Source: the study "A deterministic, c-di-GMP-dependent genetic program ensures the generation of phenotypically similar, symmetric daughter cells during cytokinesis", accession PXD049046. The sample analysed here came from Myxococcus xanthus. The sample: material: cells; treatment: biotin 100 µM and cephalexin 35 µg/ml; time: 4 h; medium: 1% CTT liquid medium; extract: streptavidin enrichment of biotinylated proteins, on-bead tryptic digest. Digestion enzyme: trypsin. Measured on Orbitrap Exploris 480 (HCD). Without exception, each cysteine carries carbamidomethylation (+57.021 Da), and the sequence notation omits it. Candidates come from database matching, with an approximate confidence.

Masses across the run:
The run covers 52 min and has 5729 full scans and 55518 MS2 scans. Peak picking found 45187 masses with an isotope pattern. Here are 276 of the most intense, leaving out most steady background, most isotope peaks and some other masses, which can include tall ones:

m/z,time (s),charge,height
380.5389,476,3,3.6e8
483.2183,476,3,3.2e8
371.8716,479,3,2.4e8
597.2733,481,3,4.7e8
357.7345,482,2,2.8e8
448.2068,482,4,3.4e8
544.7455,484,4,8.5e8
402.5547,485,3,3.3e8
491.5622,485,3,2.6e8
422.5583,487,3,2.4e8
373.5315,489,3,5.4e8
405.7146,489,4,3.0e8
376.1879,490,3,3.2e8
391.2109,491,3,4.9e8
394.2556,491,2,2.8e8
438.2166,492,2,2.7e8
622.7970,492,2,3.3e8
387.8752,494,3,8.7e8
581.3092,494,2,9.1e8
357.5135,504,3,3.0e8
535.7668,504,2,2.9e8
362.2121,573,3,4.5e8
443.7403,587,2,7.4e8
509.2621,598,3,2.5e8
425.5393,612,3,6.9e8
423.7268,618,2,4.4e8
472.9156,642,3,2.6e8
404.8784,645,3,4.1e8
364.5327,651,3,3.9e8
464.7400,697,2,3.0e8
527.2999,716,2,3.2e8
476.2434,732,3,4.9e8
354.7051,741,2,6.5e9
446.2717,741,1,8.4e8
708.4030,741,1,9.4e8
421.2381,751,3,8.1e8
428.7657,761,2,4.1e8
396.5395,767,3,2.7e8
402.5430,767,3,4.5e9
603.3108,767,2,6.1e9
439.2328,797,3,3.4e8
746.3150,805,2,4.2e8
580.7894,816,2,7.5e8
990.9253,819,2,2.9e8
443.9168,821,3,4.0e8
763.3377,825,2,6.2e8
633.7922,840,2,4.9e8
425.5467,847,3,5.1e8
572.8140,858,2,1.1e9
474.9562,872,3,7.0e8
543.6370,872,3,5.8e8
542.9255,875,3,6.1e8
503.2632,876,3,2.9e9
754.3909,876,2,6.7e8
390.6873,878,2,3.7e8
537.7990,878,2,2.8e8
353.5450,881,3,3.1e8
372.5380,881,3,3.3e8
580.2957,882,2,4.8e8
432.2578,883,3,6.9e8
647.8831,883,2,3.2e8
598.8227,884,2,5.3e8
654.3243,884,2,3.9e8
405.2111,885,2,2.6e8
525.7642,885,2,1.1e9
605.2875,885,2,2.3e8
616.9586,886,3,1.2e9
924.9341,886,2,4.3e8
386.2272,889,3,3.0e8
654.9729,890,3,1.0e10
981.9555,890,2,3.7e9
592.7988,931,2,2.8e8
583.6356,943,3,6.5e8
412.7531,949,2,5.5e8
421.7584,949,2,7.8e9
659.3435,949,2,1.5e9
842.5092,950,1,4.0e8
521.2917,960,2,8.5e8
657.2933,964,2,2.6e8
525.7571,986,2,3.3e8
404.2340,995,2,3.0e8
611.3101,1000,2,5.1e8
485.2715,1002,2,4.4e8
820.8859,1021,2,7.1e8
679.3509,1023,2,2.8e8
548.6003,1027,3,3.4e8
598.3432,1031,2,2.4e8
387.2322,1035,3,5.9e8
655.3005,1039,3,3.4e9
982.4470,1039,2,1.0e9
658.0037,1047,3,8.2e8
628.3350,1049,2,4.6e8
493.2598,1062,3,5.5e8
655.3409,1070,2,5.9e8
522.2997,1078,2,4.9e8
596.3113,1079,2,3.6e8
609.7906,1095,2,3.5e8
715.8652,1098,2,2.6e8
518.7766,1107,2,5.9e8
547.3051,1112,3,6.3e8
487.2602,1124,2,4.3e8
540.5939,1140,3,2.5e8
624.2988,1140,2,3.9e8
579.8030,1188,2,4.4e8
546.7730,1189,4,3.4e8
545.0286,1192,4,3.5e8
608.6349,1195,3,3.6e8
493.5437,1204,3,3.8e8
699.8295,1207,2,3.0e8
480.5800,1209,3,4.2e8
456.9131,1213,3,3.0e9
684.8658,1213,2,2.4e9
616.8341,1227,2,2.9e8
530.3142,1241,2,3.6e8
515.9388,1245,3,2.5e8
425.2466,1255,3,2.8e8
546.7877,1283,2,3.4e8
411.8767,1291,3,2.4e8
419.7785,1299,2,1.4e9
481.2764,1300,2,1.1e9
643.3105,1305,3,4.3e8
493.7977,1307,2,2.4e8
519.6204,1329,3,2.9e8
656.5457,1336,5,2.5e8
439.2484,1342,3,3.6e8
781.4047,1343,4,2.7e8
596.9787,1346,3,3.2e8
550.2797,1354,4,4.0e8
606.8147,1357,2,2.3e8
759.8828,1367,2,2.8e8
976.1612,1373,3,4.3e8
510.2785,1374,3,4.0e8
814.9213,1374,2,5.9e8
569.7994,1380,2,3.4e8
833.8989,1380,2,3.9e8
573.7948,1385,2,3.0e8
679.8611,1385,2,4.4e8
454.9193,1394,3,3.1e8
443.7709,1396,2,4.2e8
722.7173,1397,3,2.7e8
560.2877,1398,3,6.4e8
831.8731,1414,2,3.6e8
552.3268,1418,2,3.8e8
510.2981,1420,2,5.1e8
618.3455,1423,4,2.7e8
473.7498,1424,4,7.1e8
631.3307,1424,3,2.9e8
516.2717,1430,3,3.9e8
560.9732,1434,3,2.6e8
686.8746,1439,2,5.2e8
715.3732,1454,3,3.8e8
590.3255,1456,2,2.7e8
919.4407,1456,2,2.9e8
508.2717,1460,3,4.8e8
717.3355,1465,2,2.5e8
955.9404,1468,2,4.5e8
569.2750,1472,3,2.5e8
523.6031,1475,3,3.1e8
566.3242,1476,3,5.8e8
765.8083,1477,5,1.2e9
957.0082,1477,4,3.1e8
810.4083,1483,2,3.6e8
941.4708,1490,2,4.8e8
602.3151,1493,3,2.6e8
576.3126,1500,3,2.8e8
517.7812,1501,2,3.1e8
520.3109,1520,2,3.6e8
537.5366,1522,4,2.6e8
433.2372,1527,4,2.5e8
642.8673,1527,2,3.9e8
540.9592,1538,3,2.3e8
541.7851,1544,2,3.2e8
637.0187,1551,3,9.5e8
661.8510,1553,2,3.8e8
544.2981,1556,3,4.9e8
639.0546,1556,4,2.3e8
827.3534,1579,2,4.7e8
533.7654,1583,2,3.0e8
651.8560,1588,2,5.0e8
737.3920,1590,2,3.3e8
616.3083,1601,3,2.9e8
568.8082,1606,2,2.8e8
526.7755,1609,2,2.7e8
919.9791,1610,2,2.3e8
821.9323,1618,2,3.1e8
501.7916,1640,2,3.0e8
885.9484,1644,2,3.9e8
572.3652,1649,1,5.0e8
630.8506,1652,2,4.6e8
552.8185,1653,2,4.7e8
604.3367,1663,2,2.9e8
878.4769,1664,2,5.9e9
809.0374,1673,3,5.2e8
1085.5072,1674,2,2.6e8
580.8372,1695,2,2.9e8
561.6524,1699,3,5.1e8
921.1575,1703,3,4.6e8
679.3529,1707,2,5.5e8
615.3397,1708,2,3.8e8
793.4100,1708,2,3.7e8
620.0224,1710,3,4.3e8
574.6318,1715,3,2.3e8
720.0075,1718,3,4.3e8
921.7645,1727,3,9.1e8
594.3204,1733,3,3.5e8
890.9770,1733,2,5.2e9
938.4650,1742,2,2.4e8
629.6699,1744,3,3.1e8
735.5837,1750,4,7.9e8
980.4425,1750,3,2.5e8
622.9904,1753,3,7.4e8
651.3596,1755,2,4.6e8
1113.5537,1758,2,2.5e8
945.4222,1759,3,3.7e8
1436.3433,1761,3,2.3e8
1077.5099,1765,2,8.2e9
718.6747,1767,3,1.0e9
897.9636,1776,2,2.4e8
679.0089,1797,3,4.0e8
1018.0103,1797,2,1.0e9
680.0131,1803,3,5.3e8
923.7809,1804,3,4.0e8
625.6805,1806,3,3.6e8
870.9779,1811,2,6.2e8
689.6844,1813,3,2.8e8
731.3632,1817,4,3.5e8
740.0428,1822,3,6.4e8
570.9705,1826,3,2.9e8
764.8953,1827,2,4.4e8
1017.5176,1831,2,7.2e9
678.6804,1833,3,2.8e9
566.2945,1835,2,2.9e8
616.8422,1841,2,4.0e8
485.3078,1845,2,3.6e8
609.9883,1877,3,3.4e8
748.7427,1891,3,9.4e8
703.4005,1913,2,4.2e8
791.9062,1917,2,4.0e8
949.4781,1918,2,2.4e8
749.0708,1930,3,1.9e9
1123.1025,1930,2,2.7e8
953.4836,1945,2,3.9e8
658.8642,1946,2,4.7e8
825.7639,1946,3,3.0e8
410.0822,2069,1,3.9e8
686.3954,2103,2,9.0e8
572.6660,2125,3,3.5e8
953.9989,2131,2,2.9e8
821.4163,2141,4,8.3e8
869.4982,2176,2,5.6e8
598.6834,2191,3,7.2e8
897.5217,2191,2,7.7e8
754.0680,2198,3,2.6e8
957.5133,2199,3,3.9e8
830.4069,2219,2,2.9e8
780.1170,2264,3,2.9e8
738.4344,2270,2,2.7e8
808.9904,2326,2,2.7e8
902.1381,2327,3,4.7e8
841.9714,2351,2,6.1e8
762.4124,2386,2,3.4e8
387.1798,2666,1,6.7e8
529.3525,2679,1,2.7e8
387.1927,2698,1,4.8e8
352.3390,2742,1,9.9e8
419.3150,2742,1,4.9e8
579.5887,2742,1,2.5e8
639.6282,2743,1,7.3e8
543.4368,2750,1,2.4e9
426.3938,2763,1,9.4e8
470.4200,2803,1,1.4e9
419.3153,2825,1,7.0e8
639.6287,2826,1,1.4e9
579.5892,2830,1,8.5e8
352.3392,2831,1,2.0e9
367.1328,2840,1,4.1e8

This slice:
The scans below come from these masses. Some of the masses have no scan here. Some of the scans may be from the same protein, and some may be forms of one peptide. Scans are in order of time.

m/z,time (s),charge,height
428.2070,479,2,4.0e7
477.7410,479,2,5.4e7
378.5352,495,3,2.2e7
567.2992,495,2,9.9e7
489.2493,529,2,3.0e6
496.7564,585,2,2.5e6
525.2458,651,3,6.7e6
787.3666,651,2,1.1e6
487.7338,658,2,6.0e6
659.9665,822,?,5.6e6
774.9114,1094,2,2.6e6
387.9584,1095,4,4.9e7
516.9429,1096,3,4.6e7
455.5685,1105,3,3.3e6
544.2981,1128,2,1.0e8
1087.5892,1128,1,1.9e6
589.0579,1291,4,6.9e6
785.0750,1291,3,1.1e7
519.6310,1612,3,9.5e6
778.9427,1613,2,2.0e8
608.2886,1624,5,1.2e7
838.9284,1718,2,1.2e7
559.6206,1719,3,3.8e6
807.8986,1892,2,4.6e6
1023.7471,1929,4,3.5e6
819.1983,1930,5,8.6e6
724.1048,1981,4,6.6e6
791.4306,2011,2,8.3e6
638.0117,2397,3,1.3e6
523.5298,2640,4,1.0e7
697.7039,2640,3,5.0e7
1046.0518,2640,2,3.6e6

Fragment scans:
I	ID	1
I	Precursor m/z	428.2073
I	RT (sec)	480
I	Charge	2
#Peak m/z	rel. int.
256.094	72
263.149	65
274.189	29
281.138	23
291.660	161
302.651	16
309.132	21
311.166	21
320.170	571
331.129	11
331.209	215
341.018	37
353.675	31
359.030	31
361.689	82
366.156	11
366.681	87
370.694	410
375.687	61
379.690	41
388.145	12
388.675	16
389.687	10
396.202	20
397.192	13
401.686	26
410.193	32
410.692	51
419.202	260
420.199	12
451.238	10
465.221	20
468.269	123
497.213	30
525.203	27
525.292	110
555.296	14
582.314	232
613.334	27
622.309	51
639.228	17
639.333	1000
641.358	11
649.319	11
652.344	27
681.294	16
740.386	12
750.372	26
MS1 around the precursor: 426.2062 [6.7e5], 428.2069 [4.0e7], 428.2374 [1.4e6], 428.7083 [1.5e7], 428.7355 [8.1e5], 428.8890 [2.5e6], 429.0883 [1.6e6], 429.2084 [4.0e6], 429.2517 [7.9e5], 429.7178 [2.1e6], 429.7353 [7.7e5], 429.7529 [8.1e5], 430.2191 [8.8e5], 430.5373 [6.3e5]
Peptide: DTGGGHGVR
Confidence: confident, 99%
Competing matches: n/a
Source protein: histidine kinase (MXAN_0612, Q1DEP3)
Annotation: 256.094 -> b3-H2O, 263.149 -> y5 2+, 274.189 -> y2, 291.660 -> y6 2+, 309.132 -> internal GGGH, 320.170 -> y7 2+, 331.129 -> b4, 331.209 -> y3, 361.689 -> y8-H2O 2+, 370.694 -> y8 2+, 388.145 -> b5, 419.202 -> p-H2O 2+, 451.238 -> y4-NH3, 468.269 -> y4, 497.213 -> a6, 525.203 -> b6, 525.292 -> y5, 582.314 -> y6, 622.309 -> y7-NH3, 639.333 -> y7, 681.294 -> b8, 740.386 -> y8

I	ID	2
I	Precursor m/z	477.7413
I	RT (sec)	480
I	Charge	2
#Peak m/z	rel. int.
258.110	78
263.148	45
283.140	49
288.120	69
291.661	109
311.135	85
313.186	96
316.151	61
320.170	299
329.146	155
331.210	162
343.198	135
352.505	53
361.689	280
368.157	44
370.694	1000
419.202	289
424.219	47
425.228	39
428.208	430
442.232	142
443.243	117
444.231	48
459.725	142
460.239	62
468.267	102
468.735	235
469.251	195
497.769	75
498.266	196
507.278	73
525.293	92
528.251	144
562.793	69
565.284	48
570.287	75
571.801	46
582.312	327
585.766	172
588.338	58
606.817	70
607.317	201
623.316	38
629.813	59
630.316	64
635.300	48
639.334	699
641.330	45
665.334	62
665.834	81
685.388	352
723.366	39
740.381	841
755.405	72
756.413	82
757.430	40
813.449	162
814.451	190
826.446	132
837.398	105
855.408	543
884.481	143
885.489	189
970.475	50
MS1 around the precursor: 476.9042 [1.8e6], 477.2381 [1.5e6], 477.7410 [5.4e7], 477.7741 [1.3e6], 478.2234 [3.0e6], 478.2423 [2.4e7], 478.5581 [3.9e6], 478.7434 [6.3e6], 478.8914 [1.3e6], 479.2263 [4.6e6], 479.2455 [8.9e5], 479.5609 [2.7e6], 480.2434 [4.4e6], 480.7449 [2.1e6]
Relative to scan 1, this peptide measures about 99.07 Da heavier. The two peak together, so the shorter may have broken off the longer in the ion source. Shared peaks include that scan's y5, y5 2+, y6, y6 2+, y7, y7 2+, y8 and y8 2+.
Peptide: VDTGGGHGVR
Confidence: confident, 99%
Competing matches: n/a
Source protein: histidine kinase (MXAN_0612, Q1DEP3)
Annotation: 263.148 -> y5 2+, 291.661 -> y6 2+, 316.151 -> b3, 320.170 -> y7 2+, 331.210 -> y3, 361.689 -> y8-H2O 2+, 370.694 -> y8 2+, 419.202 -> y9-H2O 2+, 428.208 -> y9 2+, 468.267 -> y4, 468.735 -> p-H2O 2+, 525.293 -> y5, 565.284 -> y6-NH3, 582.312 -> y6, 639.334 -> y7, 740.381 -> y8, 837.398 -> y9-H2O, 855.408 -> y9
Likely co-fragmented peptide: SEAEQAGAPSKEPK, charge 3, m/z 476.90; its peaks: 288.120 -> b3, 588.338 -> y5, 685.388 -> y6, 813.449 -> y8, 884.481 -> y9

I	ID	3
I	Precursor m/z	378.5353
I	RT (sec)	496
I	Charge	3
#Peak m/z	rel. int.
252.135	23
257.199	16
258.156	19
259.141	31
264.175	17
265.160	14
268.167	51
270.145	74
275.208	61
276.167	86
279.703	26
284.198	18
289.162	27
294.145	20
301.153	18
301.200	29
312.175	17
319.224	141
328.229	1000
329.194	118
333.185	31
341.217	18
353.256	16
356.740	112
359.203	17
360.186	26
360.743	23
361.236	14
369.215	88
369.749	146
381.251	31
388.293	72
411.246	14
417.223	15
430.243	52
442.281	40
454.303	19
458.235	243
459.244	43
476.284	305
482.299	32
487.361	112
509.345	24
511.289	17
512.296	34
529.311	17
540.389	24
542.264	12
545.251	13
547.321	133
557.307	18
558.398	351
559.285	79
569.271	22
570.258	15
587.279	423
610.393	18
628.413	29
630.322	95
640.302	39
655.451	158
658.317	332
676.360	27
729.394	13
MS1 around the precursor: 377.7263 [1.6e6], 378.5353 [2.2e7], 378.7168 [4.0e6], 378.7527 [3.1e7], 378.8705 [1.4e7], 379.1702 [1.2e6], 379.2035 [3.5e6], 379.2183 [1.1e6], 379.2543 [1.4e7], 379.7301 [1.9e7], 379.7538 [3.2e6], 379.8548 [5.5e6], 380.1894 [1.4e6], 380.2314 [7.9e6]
Peptide: RTAEEAVTTR
Confidence: confident, 99%
Competing matches: n/a
Source protein: histidine kinase (MXAN_0612, Q1DEP3)
Annotation: 258.156 -> b2, 259.141 -> y2-NH3, 265.160 -> y5-H2O 2+, 276.167 -> y2, 294.145 -> b5 2+, 301.200 -> a3, 329.194 -> b3, 359.203 -> y3-H2O, 360.186 -> y3-NH3, 430.243 -> a4, 458.235 -> b4, 476.284 -> y4, 529.311 -> y5-H2O, 547.321 -> y5, 559.285 -> a5, 569.271 -> b5-H2O, 570.258 -> b5-NH3, 587.279 -> b5, 630.322 -> a6, 640.302 -> b6-H2O, 658.317 -> b6, 676.360 -> y6
Likely co-fragmented peptide: TPAVIKK, charge 2, m/z 378.75; its peaks: 270.145 -> b3, 275.208 -> y2, 369.215 -> b4, 388.293 -> y3, 482.299 -> b5, 487.361 -> y4, 558.398 -> y5, 610.393 -> b6, 655.451 -> y6

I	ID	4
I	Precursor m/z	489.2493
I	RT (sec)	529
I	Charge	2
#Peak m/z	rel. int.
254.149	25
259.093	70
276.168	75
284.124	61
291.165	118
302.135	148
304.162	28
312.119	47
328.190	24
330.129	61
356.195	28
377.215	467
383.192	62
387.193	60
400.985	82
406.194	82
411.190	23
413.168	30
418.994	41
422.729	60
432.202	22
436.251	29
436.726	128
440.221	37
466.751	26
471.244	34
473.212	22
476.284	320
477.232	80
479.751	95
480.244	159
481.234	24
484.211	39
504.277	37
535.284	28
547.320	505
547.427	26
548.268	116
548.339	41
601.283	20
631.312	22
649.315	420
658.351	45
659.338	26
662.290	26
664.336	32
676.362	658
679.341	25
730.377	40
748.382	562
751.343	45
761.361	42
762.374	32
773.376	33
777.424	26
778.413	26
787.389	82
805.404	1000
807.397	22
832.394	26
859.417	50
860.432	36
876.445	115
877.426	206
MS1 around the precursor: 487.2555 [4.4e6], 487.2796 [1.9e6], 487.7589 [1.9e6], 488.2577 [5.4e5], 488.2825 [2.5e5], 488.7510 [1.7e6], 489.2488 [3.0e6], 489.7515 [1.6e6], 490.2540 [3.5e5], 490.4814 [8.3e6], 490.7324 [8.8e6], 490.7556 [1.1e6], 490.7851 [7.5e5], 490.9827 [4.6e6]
Relative to scan 3, this peptide measures about 156.10 Da lighter. Recurring here: scan 3's y2, y4, y5 and y6. Moved by the same mass: that scan's b4 to 302.135 (b3 here).
Peptide: TAEEAVTTR
Confidence: confident, 99%
Competing matches: n/a
Source protein: histidine kinase (MXAN_0612, Q1DEP3)
Annotation: 259.093 -> internal EE, 276.168 -> y2, 284.124 -> b3-H2O, 302.135 -> b3, 312.119 -> internal AEE-H2O, 330.129 -> internal AEE, 377.215 -> y3, 413.168 -> b4-H2O, 476.284 -> y4, 480.244 -> p-H2O 2+, 547.320 -> y5, 601.283 -> b6, 658.351 -> y6-H2O, 659.338 -> y6-NH3, 676.362 -> y6, 787.389 -> y7-H2O, 805.404 -> y7, 859.417 -> y8-NH3, 876.445 -> y8
Likely co-fragmented peptide: VEVTAADGSK, charge 2, m/z 488.75; its peaks: 291.165 -> y3, 406.194 -> y4, 477.232 -> y5, 548.268 -> y6, 649.315 -> y7, 748.382 -> y8, 877.426 -> y9

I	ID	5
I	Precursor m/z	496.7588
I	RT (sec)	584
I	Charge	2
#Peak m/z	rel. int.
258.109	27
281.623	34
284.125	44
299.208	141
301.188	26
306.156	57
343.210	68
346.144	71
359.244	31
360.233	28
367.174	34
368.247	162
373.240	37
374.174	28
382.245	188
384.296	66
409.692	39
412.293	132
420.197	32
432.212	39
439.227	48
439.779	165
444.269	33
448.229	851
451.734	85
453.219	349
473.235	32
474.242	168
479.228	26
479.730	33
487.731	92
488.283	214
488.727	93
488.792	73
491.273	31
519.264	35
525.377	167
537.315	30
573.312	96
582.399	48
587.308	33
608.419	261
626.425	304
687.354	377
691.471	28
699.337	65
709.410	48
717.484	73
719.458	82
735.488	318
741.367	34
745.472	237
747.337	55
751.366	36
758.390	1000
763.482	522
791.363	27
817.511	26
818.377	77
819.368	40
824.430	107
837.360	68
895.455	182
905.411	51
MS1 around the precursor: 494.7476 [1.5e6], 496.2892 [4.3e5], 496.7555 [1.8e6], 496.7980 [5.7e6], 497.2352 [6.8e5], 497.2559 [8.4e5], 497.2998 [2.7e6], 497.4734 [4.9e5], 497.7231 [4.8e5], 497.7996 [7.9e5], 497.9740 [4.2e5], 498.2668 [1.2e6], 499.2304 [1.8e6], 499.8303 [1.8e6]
Peptide: PHANVGNQR
Confidence: fairly confident, 90%
Competing matches: n/a
Source protein: WGR domain protein (MXAN_2892, Q1D8C0)
Annotation: 306.156 -> b3, 409.692 -> b8 2+, 420.197 -> b4, 448.229 -> y8 2+, 474.242 -> y4, 491.273 -> a5, 519.264 -> b5, 573.312 -> y5, 687.354 -> y6, 741.367 -> y7-NH3, 758.390 -> y7, 818.377 -> b8, 895.455 -> y8

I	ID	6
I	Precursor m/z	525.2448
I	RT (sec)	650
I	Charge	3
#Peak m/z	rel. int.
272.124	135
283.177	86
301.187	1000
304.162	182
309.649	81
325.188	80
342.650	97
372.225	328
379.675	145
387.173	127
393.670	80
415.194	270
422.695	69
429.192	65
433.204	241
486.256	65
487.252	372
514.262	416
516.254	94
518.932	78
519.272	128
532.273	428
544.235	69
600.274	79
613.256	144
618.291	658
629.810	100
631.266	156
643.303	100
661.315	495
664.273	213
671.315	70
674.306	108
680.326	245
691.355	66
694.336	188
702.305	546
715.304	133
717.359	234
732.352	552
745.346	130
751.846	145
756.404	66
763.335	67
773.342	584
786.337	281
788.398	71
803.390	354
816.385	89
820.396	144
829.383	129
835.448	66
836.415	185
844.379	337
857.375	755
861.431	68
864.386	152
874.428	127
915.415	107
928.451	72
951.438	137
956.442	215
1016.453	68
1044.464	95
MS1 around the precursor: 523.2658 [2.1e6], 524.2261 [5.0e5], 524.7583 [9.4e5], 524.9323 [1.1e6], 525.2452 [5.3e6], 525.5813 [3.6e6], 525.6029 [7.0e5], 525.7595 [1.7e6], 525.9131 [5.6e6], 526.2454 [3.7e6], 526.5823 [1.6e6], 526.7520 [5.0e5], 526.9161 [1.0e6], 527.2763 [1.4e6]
Peptide: ADEQRDAAVMDAPGK
Confidence: confident, 99%
Competing matches: n/a
Source protein: histidine kinase (MXAN_0612, Q1DEP3)
Annotation: 283.177 -> y3-H2O, 301.187 -> y3, 309.649 -> y6 2+, 372.225 -> y4, 393.670 -> b7 2+, 429.192 -> b8 2+, 487.252 -> y5, 600.274 -> b5, 618.291 -> y6, 629.810 -> y12 2+, 694.336 -> y13 2+, 715.304 -> b6, 717.359 -> y7, 751.846 -> y14 2+, 786.337 -> b7, 788.398 -> y8, 829.383 -> a8, 857.375 -> b8, 928.451 -> a9, 956.442 -> b9
Likely co-fragmented peptide: VDGVYSADPK, charge 2, m/z 525.76; its peaks: 272.124 -> b3, 680.326 -> y6, 836.415 -> y8, 951.438 -> y9

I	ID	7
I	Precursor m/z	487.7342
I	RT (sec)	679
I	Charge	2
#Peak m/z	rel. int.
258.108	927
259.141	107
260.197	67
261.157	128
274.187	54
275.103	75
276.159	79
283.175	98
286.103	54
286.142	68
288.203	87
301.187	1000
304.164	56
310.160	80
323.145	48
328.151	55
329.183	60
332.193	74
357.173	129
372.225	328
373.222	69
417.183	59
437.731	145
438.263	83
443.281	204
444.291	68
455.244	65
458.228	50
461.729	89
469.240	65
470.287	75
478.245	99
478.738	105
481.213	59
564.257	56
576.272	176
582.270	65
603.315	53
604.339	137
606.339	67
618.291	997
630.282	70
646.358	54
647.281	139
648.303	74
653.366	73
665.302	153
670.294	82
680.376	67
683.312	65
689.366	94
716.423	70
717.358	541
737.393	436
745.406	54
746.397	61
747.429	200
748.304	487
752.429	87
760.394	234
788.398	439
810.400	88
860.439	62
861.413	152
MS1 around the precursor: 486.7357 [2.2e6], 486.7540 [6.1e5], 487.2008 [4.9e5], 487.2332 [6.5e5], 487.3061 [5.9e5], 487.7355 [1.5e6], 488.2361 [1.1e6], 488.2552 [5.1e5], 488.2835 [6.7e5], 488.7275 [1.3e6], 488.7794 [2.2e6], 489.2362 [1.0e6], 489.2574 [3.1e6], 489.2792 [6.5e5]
Against scan 6, the neutral mass is about 599.26 Da lighter. Recurring here: scan 6's y3, y4, y6, y7 and y8. Shifted by that mass: scan 6's b8 to 258.108 (b3 here), b9 to 357.173 (b4 here).
Peptide: DAAVMDAPGK
Confidence: confident, 99%
Competing matches: n/a
Source protein: histidine kinase (MXAN_0612, Q1DEP3)
Annotation: 258.108 -> b3, 283.175 -> y3-H2O, 301.187 -> y3, 329.183 -> a4, 357.173 -> b4, 372.225 -> y4, 417.183 -> internal AVMD, 469.240 -> y5-H2O, 618.291 -> y6, 717.358 -> y7, 788.398 -> y8

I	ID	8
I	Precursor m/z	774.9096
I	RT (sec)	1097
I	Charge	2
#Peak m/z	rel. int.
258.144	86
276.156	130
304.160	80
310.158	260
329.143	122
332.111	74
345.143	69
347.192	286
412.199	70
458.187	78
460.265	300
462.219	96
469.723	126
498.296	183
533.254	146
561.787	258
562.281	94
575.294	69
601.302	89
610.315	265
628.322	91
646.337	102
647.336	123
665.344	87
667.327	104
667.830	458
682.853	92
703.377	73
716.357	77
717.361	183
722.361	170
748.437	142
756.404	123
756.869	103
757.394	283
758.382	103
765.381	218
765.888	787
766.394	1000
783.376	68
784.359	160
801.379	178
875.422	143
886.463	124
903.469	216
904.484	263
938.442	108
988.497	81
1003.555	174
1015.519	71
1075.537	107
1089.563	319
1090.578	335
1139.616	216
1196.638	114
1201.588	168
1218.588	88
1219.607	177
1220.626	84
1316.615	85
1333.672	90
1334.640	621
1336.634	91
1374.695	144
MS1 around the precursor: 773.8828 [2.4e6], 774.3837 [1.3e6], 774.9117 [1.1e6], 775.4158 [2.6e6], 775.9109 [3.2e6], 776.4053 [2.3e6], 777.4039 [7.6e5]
Peptide: ALLEAIHPEDRER
Confidence: confident, 99%
Competing matches: n/a
Source protein: histidine kinase (MXAN_0612, Q1DEP3)
Annotation: 304.160 -> y2, 460.265 -> y3, 469.723 -> y7 2+, 498.296 -> b5, 561.787 -> y9 2+, 575.294 -> y4, 682.853 -> y11 2+, 748.437 -> b7, 766.394 -> p-NH3 2+, 783.376 -> y6-H2O, 784.359 -> y6-NH3, 801.379 -> y6, 938.442 -> y7, 1089.563 -> b10, 1374.695 -> b12
Likely co-fragmented peptide: NVDESVKELADAEK, charge 2, m/z 773.88; its peaks: 276.156 -> y2, 329.143 -> b3, 347.192 -> y3, 458.187 -> b4, 462.219 -> y4, 533.254 -> y5

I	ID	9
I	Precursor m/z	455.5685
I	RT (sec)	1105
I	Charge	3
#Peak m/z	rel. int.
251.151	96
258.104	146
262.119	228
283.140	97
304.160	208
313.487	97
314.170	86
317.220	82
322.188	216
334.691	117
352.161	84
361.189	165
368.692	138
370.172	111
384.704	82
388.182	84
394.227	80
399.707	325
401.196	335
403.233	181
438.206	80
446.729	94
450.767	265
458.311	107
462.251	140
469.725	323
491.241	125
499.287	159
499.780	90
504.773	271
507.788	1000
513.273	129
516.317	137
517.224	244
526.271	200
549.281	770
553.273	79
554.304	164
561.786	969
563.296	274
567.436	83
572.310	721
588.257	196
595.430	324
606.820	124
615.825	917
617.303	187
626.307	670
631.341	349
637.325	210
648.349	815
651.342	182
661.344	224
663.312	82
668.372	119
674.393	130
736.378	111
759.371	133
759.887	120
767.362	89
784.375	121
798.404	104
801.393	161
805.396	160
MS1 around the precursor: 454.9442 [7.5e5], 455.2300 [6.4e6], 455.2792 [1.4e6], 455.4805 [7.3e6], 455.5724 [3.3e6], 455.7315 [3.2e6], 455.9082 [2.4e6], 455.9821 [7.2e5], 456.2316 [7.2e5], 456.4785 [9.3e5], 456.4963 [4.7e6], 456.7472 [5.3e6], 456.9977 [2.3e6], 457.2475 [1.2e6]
Compared with scan 8, this peptide measures about 184.12 Da lighter. The peaks in common include scan 8's y2, y6, y7 2+ and y9 2+. Shifted by that mass: that scan's b5 to 314.170 (b3 here).
Peptide: LEAIHPEDRER
Confidence: confident, 99%
Competing matches: n/a
Source protein: histidine kinase (MXAN_0612, Q1DEP3)
Annotation: 304.160 -> y2, 314.170 -> b3, 322.188 -> internal AIH, 401.196 -> y6 2+, 469.725 -> y7 2+, 526.271 -> y8 2+, 553.273 -> y9-NH3 2+, 561.786 -> y9 2+, 617.303 -> y10-H2O 2+, 626.307 -> y10 2+, 801.393 -> y6

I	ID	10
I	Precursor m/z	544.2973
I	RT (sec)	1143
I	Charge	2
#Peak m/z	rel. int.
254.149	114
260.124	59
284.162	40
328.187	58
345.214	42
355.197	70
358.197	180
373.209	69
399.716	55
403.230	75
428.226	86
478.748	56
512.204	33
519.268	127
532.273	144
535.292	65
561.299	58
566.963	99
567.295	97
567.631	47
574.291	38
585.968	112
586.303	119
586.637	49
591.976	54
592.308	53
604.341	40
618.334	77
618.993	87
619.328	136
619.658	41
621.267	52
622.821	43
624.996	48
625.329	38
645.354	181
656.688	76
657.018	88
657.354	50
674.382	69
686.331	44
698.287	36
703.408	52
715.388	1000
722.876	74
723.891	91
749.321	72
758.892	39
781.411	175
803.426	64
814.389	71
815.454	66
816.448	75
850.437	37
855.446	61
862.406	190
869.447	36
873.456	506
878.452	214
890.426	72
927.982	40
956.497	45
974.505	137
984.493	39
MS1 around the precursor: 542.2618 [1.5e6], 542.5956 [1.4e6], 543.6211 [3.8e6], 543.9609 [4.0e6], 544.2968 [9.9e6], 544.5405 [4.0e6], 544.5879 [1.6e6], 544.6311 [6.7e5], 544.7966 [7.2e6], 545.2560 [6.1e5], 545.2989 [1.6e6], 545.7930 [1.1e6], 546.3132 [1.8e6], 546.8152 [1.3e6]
Peptide: LTGTPVSAWR
Confidence: confident, 99%
Competing matches: n/a
Source protein: histidine kinase (MXAN_0612, Q1DEP3)
Annotation: 254.149 -> b3-H2O, 260.124 -> internal TGT, 284.162 -> internal PVS, 345.214 -> a4, 355.197 -> b4-H2O, 358.197 -> y6 2+, 373.209 -> b4, 399.716 -> y7-H2O 2+, 428.226 -> y8-H2O 2+, 478.748 -> y9-H2O 2+, 519.268 -> y4, 535.292 -> p-H2O 2+, 618.334 -> y5, 715.388 -> y6, 855.446 -> y8-H2O, 873.456 -> y8, 956.497 -> y9-H2O, 974.505 -> y9
Likely co-fragmented peptide: LKDEEAQVALEVER, charge 3, m/z 543.62; its peaks: 403.230 -> y3, 532.273 -> y4, 645.354 -> y5, 686.331 -> b6, 814.389 -> b7, 984.493 -> b9

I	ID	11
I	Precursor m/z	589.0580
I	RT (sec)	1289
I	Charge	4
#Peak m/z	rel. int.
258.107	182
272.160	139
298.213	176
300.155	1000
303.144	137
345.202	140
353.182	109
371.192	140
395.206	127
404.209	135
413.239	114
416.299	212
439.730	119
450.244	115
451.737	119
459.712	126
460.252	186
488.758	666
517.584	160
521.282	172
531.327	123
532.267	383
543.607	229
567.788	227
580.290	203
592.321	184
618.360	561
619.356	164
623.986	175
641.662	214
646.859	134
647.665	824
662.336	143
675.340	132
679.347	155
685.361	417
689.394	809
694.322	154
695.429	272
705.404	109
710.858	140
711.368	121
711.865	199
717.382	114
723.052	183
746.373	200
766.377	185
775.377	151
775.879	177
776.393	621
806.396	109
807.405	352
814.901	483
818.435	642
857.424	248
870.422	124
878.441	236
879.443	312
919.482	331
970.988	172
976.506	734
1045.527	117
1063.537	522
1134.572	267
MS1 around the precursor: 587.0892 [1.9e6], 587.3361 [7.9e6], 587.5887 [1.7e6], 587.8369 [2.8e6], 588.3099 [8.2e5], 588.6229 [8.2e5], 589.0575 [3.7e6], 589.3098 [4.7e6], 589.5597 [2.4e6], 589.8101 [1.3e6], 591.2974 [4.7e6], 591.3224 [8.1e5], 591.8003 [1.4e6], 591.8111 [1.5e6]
Peptide: GELIAIQHAASQASGTEASDLKR
Confidence: confident, 99%
Competing matches: n/a
Source protein: WGR domain protein (MXAN_2892, Q1D8C0)
Annotation: 272.160 -> a3, 298.213 -> internal LIA, 300.155 -> b3, 345.202 -> y6 2+, 413.239 -> b4, 416.299 -> y3, 450.244 -> internal AIQH, 451.737 -> y8-NH3 2+, 460.252 -> y8 2+, 488.758 -> y9 2+, 531.327 -> y4, 532.267 -> y10 2+, 543.607 -> y16 3+, 567.788 -> y11 2+, 618.360 -> y5, 623.986 -> y18 3+, 647.665 -> y19 3+, 675.340 -> y13 2+, 685.361 -> y20 3+, 689.394 -> y6, 710.858 -> y14 2+, 723.052 -> y21 3+, 746.373 -> y15 2+, 806.396 -> y16-NH3 2+, 814.901 -> y16 2+, 818.435 -> y7, 870.422 -> y17-NH3 2+, 919.482 -> y8, 970.988 -> y19 2+, 976.506 -> y9, 1045.527 -> y10-H2O, 1063.537 -> y10, 1134.572 -> y11

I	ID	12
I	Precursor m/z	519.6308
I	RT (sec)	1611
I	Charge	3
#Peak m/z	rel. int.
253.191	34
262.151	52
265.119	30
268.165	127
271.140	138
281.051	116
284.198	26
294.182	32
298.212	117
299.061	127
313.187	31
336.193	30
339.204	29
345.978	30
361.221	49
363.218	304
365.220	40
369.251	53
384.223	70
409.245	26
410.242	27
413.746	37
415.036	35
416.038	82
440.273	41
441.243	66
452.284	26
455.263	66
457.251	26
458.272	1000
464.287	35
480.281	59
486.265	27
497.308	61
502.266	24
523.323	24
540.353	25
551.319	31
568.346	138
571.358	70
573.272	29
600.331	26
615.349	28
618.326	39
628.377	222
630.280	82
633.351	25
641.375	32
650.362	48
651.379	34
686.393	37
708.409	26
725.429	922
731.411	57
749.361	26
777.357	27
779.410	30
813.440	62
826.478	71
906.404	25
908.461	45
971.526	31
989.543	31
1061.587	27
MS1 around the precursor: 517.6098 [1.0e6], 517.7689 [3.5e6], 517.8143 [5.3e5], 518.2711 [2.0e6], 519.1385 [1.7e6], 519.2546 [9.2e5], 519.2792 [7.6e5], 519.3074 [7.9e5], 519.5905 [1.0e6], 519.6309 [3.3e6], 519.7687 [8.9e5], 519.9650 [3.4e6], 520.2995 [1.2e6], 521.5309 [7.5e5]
Peptide: AQALLAYTPGIPVSR
Confidence: confident, 99%
Competing matches: n/a
Source protein: histidine kinase (MXAN_0612, Q1DEP3)
Annotation: 262.151 -> y2, 265.119 -> internal YT, 268.165 -> internal PGI, 271.140 -> b3, 298.212 -> internal ALL, 313.187 -> internal QAL, 361.221 -> y3, 363.218 -> y7 2+, 365.220 -> internal PGIP, 369.251 -> internal ALLA, 384.223 -> b4, 413.746 -> y8 2+, 441.243 -> y4-NH3, 458.272 -> y4, 464.287 -> internal PGIPV, 480.281 -> b5-NH3, 486.265 -> y9-H2O 2+, 497.308 -> b5, 540.353 -> a6, 551.319 -> b6-NH3, 568.346 -> b6, 571.358 -> y5, 628.377 -> y6, 708.409 -> y7-NH3, 725.429 -> y7, 731.411 -> b7, 826.478 -> y8, 971.526 -> y9-H2O, 989.543 -> y9

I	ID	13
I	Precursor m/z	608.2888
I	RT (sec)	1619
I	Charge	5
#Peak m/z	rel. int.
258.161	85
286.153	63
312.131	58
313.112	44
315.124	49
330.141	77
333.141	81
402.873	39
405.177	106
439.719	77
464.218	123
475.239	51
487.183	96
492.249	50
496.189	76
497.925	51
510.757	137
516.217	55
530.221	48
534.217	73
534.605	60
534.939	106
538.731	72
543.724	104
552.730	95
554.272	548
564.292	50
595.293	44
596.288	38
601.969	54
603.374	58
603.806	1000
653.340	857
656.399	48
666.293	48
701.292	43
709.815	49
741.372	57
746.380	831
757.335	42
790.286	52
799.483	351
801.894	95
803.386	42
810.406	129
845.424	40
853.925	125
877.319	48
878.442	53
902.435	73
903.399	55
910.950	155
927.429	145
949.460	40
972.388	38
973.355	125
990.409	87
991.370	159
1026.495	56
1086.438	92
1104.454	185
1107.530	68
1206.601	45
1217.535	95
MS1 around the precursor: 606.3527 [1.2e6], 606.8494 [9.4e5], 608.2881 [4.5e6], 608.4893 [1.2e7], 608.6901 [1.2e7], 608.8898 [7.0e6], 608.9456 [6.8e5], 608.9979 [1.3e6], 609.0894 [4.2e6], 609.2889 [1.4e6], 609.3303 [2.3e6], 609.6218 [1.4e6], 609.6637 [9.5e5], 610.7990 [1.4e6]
Peptide: no confident match

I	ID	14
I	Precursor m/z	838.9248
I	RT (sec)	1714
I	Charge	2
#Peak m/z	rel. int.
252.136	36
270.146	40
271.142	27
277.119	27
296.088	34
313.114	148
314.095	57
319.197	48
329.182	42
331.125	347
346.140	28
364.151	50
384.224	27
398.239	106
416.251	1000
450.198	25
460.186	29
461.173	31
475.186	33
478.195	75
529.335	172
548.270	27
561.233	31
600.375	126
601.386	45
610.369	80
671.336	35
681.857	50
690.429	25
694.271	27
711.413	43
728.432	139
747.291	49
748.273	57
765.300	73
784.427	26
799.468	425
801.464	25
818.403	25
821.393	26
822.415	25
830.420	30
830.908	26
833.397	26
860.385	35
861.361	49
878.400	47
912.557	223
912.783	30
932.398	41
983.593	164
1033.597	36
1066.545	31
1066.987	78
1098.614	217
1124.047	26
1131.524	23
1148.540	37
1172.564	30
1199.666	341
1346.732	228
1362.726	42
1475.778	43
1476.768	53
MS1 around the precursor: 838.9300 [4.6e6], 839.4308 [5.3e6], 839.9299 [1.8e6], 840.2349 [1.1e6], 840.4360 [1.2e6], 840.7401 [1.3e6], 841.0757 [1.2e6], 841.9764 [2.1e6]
Peptide: NSEFTDALAQALPTAK
Confidence: confident, 99%
Competing matches: n/a
Source protein: WGR domain protein (MXAN_2892, Q1D8C0)
Annotation: 252.136 -> internal PTA-H2O, 270.146 -> internal PTA, 271.142 -> internal AQA, 277.119 -> internal EF, 313.114 -> b3-H2O, 314.095 -> b3-NH3, 319.197 -> y3, 331.125 -> b3, 346.140 -> internal SEF-H2O, 364.151 -> internal SEF, 384.224 -> internal ALAQ, 398.239 -> y4-H2O, 416.251 -> y4, 450.198 -> a4, 460.186 -> b4-H2O, 461.173 -> b4-NH3, 478.195 -> b4, 529.335 -> y5, 561.233 -> b5-H2O, 600.375 -> y6, 694.271 -> b6, 711.413 -> y7-NH3, 728.432 -> y7, 747.291 -> b7-H2O, 748.273 -> b7-NH3, 765.300 -> b7, 799.468 -> y8, 830.420 -> p-NH3 2+, 860.385 -> b8-H2O, 861.361 -> b8-NH3, 878.400 -> b8, 912.557 -> y9, 932.398 -> b9-NH3, 983.593 -> y10, 1098.614 -> y11, 1148.540 -> b11, 1199.666 -> y12, 1346.732 -> y13, 1475.778 -> y14

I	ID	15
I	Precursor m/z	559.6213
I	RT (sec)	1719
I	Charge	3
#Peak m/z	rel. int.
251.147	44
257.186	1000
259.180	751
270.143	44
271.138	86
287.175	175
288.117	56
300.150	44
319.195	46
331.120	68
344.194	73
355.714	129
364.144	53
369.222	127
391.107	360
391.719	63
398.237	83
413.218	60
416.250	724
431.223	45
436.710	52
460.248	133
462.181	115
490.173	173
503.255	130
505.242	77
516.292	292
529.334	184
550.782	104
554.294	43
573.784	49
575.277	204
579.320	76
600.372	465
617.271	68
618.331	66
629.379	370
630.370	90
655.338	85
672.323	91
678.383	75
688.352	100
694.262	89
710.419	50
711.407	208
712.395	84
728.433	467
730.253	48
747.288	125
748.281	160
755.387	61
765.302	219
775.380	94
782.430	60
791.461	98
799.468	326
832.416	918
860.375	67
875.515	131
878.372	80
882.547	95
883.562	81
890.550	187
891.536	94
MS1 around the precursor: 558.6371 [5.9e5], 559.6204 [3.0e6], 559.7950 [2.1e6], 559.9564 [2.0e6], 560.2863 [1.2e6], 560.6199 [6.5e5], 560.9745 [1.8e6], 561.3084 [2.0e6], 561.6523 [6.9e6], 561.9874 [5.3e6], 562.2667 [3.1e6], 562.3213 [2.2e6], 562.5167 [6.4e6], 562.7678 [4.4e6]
The same neutral mass as scan 14, in a different charge state and at about the same time. Shared peaks include scan 14's b6, b7, y3, y4, y5, y6, y7 and y8.
Peptide: NSEFTDALAQALPTAK
Confidence: confident, 99%
Competing matches: n/a
Source protein: WGR domain protein (MXAN_2892, Q1D8C0)
Annotation: 270.143 -> internal PTA, 271.138 -> internal AQA, 288.117 -> internal TDA, 319.195 -> y3, 331.120 -> b3, 355.714 -> y7-H2O 2+, 391.719 -> y8-NH3 2+, 398.237 -> y4-H2O, 416.250 -> y4, 529.334 -> y5, 600.372 -> y6, 694.262 -> b6, 710.419 -> y7-H2O, 711.407 -> y7-NH3, 728.433 -> y7, 747.288 -> b7-H2O, 748.281 -> b7-NH3, 765.302 -> b7, 782.430 -> y8-NH3, 799.468 -> y8, 860.375 -> b8-H2O, 878.372 -> b8

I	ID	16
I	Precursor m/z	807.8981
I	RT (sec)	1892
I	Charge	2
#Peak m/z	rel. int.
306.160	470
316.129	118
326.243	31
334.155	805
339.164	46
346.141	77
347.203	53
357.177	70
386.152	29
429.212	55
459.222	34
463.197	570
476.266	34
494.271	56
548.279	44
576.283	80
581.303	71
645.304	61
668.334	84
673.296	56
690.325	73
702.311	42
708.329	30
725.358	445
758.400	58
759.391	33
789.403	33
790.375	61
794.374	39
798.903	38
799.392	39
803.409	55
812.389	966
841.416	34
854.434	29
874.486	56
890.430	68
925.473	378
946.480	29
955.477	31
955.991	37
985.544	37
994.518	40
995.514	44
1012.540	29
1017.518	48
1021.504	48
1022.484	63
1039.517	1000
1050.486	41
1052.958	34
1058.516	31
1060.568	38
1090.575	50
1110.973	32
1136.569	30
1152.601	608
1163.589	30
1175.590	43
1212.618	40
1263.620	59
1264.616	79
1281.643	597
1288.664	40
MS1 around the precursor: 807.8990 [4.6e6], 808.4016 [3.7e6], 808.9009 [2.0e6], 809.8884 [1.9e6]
Peptide: FWEINLSGSSFTAR
Confidence: confident, 99%
Competing matches: n/a
Source protein: WGR domain protein (MXAN_2892, Q1D8C0)
Annotation: 306.160 -> a2, 316.129 -> internal WE, 334.155 -> b2, 339.164 -> internal EIN-H2O, 347.203 -> y3, 357.177 -> internal EIN, 429.212 -> internal WEI, 463.197 -> b3, 476.266 -> y4-H2O, 494.271 -> y4, 576.283 -> b4, 581.303 -> y5, 668.334 -> y6, 673.296 -> b5-NH3, 690.325 -> b5, 708.329 -> y7-NH3, 725.358 -> y7, 794.374 -> y8-H2O, 799.392 -> p-NH3 2+, 803.409 -> b6, 812.389 -> y8, 925.473 -> y9, 1021.504 -> y10-H2O, 1022.484 -> y10-NH3, 1039.517 -> y10, 1152.601 -> y11, 1264.616 -> y12-NH3, 1281.643 -> y12

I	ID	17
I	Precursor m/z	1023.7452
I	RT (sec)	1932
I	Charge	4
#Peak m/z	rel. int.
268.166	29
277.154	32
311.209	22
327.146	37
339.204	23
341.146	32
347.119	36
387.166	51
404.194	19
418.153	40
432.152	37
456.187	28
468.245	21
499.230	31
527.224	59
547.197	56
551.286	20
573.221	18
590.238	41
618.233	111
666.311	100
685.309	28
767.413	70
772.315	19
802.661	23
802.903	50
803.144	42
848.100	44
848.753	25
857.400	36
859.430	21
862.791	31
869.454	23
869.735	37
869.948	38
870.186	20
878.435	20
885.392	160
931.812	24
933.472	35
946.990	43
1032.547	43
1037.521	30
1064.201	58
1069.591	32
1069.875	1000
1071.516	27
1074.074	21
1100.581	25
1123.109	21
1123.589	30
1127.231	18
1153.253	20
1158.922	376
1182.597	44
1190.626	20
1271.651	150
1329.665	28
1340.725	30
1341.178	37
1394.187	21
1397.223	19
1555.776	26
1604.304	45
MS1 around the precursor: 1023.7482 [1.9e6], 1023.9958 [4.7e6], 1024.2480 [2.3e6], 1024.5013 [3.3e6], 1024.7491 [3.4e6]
Peptide: AEWCAPGIPPNLEDPNMHGLPFDAALRPHQSEQLQR
Confidence: fairly confident, 90%
Competing matches: n/a
Source protein: histidine kinase (MXAN_0612, Q1DEP3)
Annotation: 268.166 -> internal PGI, 339.204 -> internal APGI, 347.119 -> internal WC, 387.166 -> b3, 547.197 -> b4, 551.286 -> internal PPNLE, 590.238 -> a5, 618.233 -> b5, 666.311 -> internal PPNLED, 767.413 -> y13 2+, 772.315 -> b7, 848.100 -> y22 3+, 857.400 -> a8, 885.392 -> b8, 946.990 -> y16 2+, 1037.521 -> y27 3+, 1069.875 -> y28 3+, 1100.581 -> y19 2+, 1158.922 -> y31 3+, 1182.597 -> y32 3+, 1271.651 -> y22 2+, 1555.776 -> y27 2+, 1604.304 -> y28 2+

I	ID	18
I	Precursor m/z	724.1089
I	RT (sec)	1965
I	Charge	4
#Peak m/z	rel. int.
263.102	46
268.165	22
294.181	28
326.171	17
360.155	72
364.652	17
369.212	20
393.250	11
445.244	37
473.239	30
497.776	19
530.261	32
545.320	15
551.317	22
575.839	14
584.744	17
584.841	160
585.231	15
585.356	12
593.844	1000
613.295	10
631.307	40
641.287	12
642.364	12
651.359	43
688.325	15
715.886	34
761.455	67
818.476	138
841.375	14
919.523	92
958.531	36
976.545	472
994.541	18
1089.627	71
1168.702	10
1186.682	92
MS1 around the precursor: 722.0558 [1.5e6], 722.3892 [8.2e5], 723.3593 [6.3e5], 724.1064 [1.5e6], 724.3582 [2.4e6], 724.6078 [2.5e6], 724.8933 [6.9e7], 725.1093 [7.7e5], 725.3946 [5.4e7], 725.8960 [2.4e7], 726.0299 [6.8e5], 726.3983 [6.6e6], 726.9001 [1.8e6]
Peptide: RMMGHDLPDDLYGAVVEPLGHVSAASR
Confidence: tentative, 60%
Competing matches: n/a
Source protein: histidine kinase (MXAN_0612, Q1DEP3), if the peptide is right
Annotation: 268.165 -> internal PLG, 326.171 -> internal DLP, 364.652 -> b6 2+, 473.239 -> y5-H2O, 497.776 -> y10 2+, 584.744 -> b10 2+, 641.287 -> b11 2+, 841.375 -> b7, 976.545 -> y10-H2O, 994.541 -> y10
Likely co-fragmented peptide: FDPIGTGPLGTVFK, charge 2, m/z 724.89; its peaks: 263.102 -> b2, 294.181 -> y2, 360.155 -> b3, 393.250 -> y3, 530.261 -> b5, 551.317 -> y5, 631.307 -> b6, 688.325 -> b7, 761.455 -> y7, 818.476 -> y8, 919.523 -> y9, 1089.627 -> y11, 1186.682 -> y12

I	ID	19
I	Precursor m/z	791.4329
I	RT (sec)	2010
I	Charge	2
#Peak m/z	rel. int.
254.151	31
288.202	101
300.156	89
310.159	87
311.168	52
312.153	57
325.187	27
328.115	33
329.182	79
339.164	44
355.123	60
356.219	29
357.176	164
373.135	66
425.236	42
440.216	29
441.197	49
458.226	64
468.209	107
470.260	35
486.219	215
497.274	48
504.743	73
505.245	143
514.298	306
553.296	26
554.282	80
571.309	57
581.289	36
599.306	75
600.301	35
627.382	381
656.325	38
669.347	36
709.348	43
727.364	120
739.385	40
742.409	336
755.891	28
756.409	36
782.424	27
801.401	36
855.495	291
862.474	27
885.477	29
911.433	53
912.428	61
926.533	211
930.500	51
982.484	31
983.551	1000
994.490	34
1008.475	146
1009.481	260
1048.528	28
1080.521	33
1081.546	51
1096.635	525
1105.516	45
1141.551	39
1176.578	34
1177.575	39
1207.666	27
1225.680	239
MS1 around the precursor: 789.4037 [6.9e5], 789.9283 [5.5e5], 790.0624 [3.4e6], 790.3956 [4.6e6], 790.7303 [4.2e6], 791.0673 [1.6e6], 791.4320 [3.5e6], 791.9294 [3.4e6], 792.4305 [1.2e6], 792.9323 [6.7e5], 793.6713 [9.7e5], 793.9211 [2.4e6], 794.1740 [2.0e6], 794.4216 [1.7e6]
Peptide: GGELELGAIDLPELR
Confidence: fairly confident, 90%
Competing matches: n/a
Source protein: WGR domain protein (MXAN_2892, Q1D8C0)
Annotation: 288.202 -> y2, 300.156 -> internal GEL, 329.182 -> a4, 339.164 -> b4-H2O, 356.219 -> internal LEL, 357.176 -> b4, 458.226 -> a5, 468.209 -> b5-H2O, 486.219 -> b5, 497.274 -> y4-NH3, 514.298 -> y4, 571.309 -> a6, 581.289 -> b6-H2O, 599.306 -> b6, 627.382 -> y5, 656.325 -> b7, 709.348 -> b8-H2O, 727.364 -> b8, 742.409 -> y6, 782.424 -> p-H2O 2+, 855.495 -> y7, 926.533 -> y8, 983.551 -> y9, 1096.635 -> y10, 1207.666 -> y11-H2O, 1225.680 -> y11

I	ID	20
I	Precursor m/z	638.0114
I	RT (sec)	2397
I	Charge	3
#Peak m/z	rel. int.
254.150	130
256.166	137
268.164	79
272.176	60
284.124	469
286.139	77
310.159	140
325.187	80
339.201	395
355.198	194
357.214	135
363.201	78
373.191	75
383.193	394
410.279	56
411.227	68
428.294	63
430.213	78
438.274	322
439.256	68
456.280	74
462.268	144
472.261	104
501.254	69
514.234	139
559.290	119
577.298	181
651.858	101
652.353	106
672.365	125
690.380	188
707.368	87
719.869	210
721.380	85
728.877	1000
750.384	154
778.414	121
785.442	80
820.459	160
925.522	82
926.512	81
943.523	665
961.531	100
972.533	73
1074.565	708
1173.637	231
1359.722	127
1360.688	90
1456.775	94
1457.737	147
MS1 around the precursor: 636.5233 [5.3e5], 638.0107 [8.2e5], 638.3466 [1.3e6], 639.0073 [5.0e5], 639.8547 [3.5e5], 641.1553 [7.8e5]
Peptide: unassigned

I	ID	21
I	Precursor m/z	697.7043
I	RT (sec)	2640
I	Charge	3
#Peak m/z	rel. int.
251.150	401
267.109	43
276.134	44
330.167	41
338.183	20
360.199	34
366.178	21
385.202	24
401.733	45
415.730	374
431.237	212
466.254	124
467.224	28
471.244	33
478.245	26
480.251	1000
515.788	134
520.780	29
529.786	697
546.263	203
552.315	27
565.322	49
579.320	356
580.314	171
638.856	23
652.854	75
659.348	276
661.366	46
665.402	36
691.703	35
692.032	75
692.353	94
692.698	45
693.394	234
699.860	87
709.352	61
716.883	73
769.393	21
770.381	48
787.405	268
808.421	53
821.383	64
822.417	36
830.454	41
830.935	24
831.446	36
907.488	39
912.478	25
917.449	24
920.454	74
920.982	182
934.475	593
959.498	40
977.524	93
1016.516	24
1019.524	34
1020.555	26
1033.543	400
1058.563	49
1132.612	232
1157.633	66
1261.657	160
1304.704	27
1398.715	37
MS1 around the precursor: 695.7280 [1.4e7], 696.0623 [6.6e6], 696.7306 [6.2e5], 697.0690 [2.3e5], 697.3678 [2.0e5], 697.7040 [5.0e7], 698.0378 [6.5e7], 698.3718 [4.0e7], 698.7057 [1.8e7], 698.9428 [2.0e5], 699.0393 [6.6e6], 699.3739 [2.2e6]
Peptide: HLSELLHEVVFQLDAQGR
Confidence: confident, 99%
Competing matches: n/a
Source protein: histidine kinase (MXAN_0612, Q1DEP3)
Annotation: 251.150 -> b2, 267.109 -> internal HE, 276.134 -> internal FQ, 330.167 -> internal LSE, 338.183 -> b3, 360.199 -> y3, 366.178 -> internal HEV, 385.202 -> y7-H2O 2+, 415.730 -> b7 2+, 431.237 -> y4, 467.224 -> b4, 471.244 -> b8-H2O 2+, 480.251 -> b8 2+, 520.780 -> b9-H2O 2+, 529.786 -> b9 2+, 546.263 -> y5, 552.315 -> a5, 579.320 -> b10 2+, 580.314 -> b5, 652.854 -> b11 2+, 659.348 -> y6, 665.402 -> a6, 691.703 -> p-H2O 3+, 692.032 -> p-NH3 3+, 693.394 -> b6, 699.860 -> y12 2+, 716.883 -> b12 2+, 769.393 -> y7-H2O, 770.381 -> y7-NH3, 787.405 -> y7, 830.454 -> b7, 830.935 -> b14 2+, 917.449 -> y8-NH3, 920.982 -> y16 2+, 934.475 -> y8, 959.498 -> b8, 977.524 -> y17 2+, 1016.516 -> y9-NH3, 1033.543 -> y9, 1058.563 -> b9, 1132.612 -> y10, 1157.633 -> b10, 1261.657 -> y11, 1304.704 -> b11, 1398.715 -> y12

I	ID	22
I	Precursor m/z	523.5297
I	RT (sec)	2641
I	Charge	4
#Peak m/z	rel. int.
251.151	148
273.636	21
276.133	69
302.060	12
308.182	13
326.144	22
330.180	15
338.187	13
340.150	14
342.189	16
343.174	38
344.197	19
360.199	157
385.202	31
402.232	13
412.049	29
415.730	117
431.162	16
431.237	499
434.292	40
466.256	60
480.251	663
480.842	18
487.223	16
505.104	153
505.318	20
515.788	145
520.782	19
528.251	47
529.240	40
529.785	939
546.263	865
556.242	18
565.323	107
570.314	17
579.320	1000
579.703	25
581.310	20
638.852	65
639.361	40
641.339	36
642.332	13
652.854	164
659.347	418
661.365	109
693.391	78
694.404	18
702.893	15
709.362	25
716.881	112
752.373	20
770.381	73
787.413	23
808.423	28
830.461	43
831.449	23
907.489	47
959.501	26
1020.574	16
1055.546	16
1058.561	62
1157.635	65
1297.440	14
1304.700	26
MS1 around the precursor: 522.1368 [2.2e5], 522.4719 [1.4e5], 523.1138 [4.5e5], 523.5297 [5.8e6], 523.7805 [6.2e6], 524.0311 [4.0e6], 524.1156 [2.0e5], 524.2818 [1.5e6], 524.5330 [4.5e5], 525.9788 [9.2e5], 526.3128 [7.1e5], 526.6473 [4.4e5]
The same neutral mass as scan 21, at another charge and at about the same time. Shared peaks include scan 21's b11, b11 2+, b12 2+, y3, y4, y5, y6 and y7.
Peptide: HLSELLHEVVFQLDAQGR
Confidence: confident, 99%
Competing matches: n/a
Source protein: histidine kinase (MXAN_0612, Q1DEP3)
Annotation: 251.151 -> b2, 273.636 -> y5 2+, 276.133 -> internal FQ, 330.180 -> y6 2+, 338.187 -> b3, 342.189 -> y3-H2O, 343.174 -> y3-NH3, 360.199 -> y3, 385.202 -> y7-H2O 2+, 415.730 -> b7 2+, 431.237 -> y4, 480.251 -> b8 2+, 520.782 -> b9-H2O 2+, 528.251 -> y5-H2O, 529.240 -> y5-NH3, 529.785 -> b9 2+, 546.263 -> y5, 570.314 -> b10-H2O 2+, 579.320 -> b10 2+, 641.339 -> y6-H2O, 652.854 -> b11 2+, 659.347 -> y6, 693.391 -> b6, 716.881 -> b12 2+, 770.381 -> y7-NH3, 787.413 -> y7, 830.461 -> b7, 959.501 -> b8, 1058.561 -> b9, 1157.635 -> b10, 1304.700 -> b11

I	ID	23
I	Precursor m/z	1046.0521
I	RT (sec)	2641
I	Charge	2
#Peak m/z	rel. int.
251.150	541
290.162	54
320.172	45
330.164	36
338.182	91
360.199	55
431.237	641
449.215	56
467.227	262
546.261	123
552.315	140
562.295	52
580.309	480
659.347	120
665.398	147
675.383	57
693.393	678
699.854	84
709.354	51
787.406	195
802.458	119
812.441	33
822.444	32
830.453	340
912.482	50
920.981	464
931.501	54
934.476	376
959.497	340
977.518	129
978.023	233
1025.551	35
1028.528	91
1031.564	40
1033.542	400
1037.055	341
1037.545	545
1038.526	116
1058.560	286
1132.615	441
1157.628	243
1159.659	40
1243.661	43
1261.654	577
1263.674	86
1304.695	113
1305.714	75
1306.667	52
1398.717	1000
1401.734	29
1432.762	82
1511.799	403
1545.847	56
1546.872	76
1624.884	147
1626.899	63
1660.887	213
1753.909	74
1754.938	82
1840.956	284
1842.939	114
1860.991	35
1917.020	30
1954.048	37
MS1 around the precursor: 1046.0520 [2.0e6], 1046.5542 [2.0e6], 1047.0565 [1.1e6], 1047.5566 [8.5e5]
The same neutral mass as scan 22, in a different charge state and at about the same time. The peaks in common include scan 22's b9, b10, b11, y3, y4, y5, y6 and y7.
Peptide: HLSELLHEVVFQLDAQGR
Confidence: confident, 99%
Competing matches: n/a
Source protein: histidine kinase (MXAN_0612, Q1DEP3)
Annotation: 251.150 -> b2, 320.172 -> b3-H2O, 330.164 -> internal LSE, 338.182 -> b3, 360.199 -> y3, 431.237 -> y4, 449.215 -> b4-H2O, 467.227 -> b4, 546.261 -> y5, 552.315 -> a5, 562.295 -> b5-H2O, 580.309 -> b5, 659.347 -> y6, 665.398 -> a6, 675.383 -> b6-H2O, 693.393 -> b6, 699.854 -> y12 2+, 787.406 -> y7, 802.458 -> a7, 812.441 -> b7-H2O, 830.453 -> b7, 920.981 -> y16 2+, 931.501 -> a8, 934.476 -> y8, 959.497 -> b8, 977.518 -> y17 2+, 978.023 -> y17 2+ iso1, 1033.542 -> y9, 1037.055 -> p-H2O 2+, 1037.545 -> p-NH3 2+, 1058.560 -> b9, 1132.615 -> y10, 1157.628 -> b10, 1261.654 -> y11, 1304.695 -> b11, 1398.717 -> y12, 1432.762 -> b12, 1511.799 -> y13, 1545.847 -> b13, 1624.884 -> y14, 1660.887 -> b14, 1753.909 -> y15, 1840.956 -> y16, 1842.939 -> b16-NH3, 1954.048 -> y17

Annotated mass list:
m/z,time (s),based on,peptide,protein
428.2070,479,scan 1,DTGGGHGVR,histidine kinase (Q1DEP3)
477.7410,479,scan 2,VDTGGGHGVR,histidine kinase (Q1DEP3)
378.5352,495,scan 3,RTAEEAVTTR,histidine kinase (Q1DEP3)
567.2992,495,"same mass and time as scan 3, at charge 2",RTAEEAVTTR,histidine kinase (Q1DEP3)
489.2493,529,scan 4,TAEEAVTTR,histidine kinase (Q1DEP3)
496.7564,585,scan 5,PHANVGNQR,WGR domain protein (Q1D8C0)
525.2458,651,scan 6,ADEQRDAAVMDAPGK,histidine kinase (Q1DEP3)
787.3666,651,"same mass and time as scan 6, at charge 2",ADEQRDAAVMDAPGK,histidine kinase (Q1DEP3)
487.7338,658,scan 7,DAAVMDAPGK,histidine kinase (Q1DEP3)
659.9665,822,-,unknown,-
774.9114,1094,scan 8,ALLEAIHPEDRER,histidine kinase (Q1DEP3)
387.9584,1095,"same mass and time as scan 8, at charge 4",ALLEAIHPEDRER,histidine kinase (Q1DEP3)
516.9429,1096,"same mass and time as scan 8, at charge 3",ALLEAIHPEDRER,histidine kinase (Q1DEP3)
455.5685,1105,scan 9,LEAIHPEDRER,histidine kinase (Q1DEP3)
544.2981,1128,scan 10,LTGTPVSAWR,histidine kinase (Q1DEP3)
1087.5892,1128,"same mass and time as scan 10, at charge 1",LTGTPVSAWR,histidine kinase (Q1DEP3)
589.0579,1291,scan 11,GELIAIQHAASQASGTEASDLKR,WGR domain protein (Q1D8C0)
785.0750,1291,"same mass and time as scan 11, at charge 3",GELIAIQHAASQASGTEASDLKR,WGR domain protein (Q1D8C0)
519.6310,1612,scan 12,AQALLAYTPGIPVSR,histidine kinase (Q1DEP3)
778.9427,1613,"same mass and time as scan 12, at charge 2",AQALLAYTPGIPVSR,histidine kinase (Q1DEP3)
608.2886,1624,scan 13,unknown,-
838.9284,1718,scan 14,NSEFTDALAQALPTAK,WGR domain protein (Q1D8C0)
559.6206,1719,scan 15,NSEFTDALAQALPTAK,WGR domain protein (Q1D8C0)
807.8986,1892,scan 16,FWEINLSGSSFTAR,WGR domain protein (Q1D8C0)
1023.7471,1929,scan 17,AEWCAPGIPPNLEDPNMHGLPFDAALRPHQSEQLQR,histidine kinase (Q1DEP3)
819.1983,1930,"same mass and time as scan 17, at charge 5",AEWCAPGIPPNLEDPNMHGLPFDAALRPHQSEQLQR,histidine kinase (Q1DEP3)
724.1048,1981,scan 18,RMMGHDLPDDLYGAVVEPLGHVSAASR (uncertain),"histidine kinase (Q1DEP3), if the peptide is right"
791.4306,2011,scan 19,GGELELGAIDLPELR,WGR domain protein (Q1D8C0)
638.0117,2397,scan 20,unknown,-
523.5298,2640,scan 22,HLSELLHEVVFQLDAQGR,histidine kinase (Q1DEP3)
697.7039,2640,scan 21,HLSELLHEVVFQLDAQGR,histidine kinase (Q1DEP3)
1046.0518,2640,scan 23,HLSELLHEVVFQLDAQGR,histidine kinase (Q1DEP3)

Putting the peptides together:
- Scans 1, 2, 3, 4, 6, 7, 8, 9, 10, 12, 17, 21, 22 and 23: 12 peptides of histidine kinase (MXAN_0612, Q1DEP3). These scans cover residues 2-16, 51-68, 79-88, 91-118, 123-132, 159-168 and 227-262 of its 723 residues. Scan 18 may belong here too.
- Scans 5, 11, 14, 15, 16 and 19: 5 peptides of WGR domain protein (MXAN_2892, Q1D8C0). These scans cover residues 14-27, 118-140, 280-294, 359-374 and 430-438 of its 451 residues.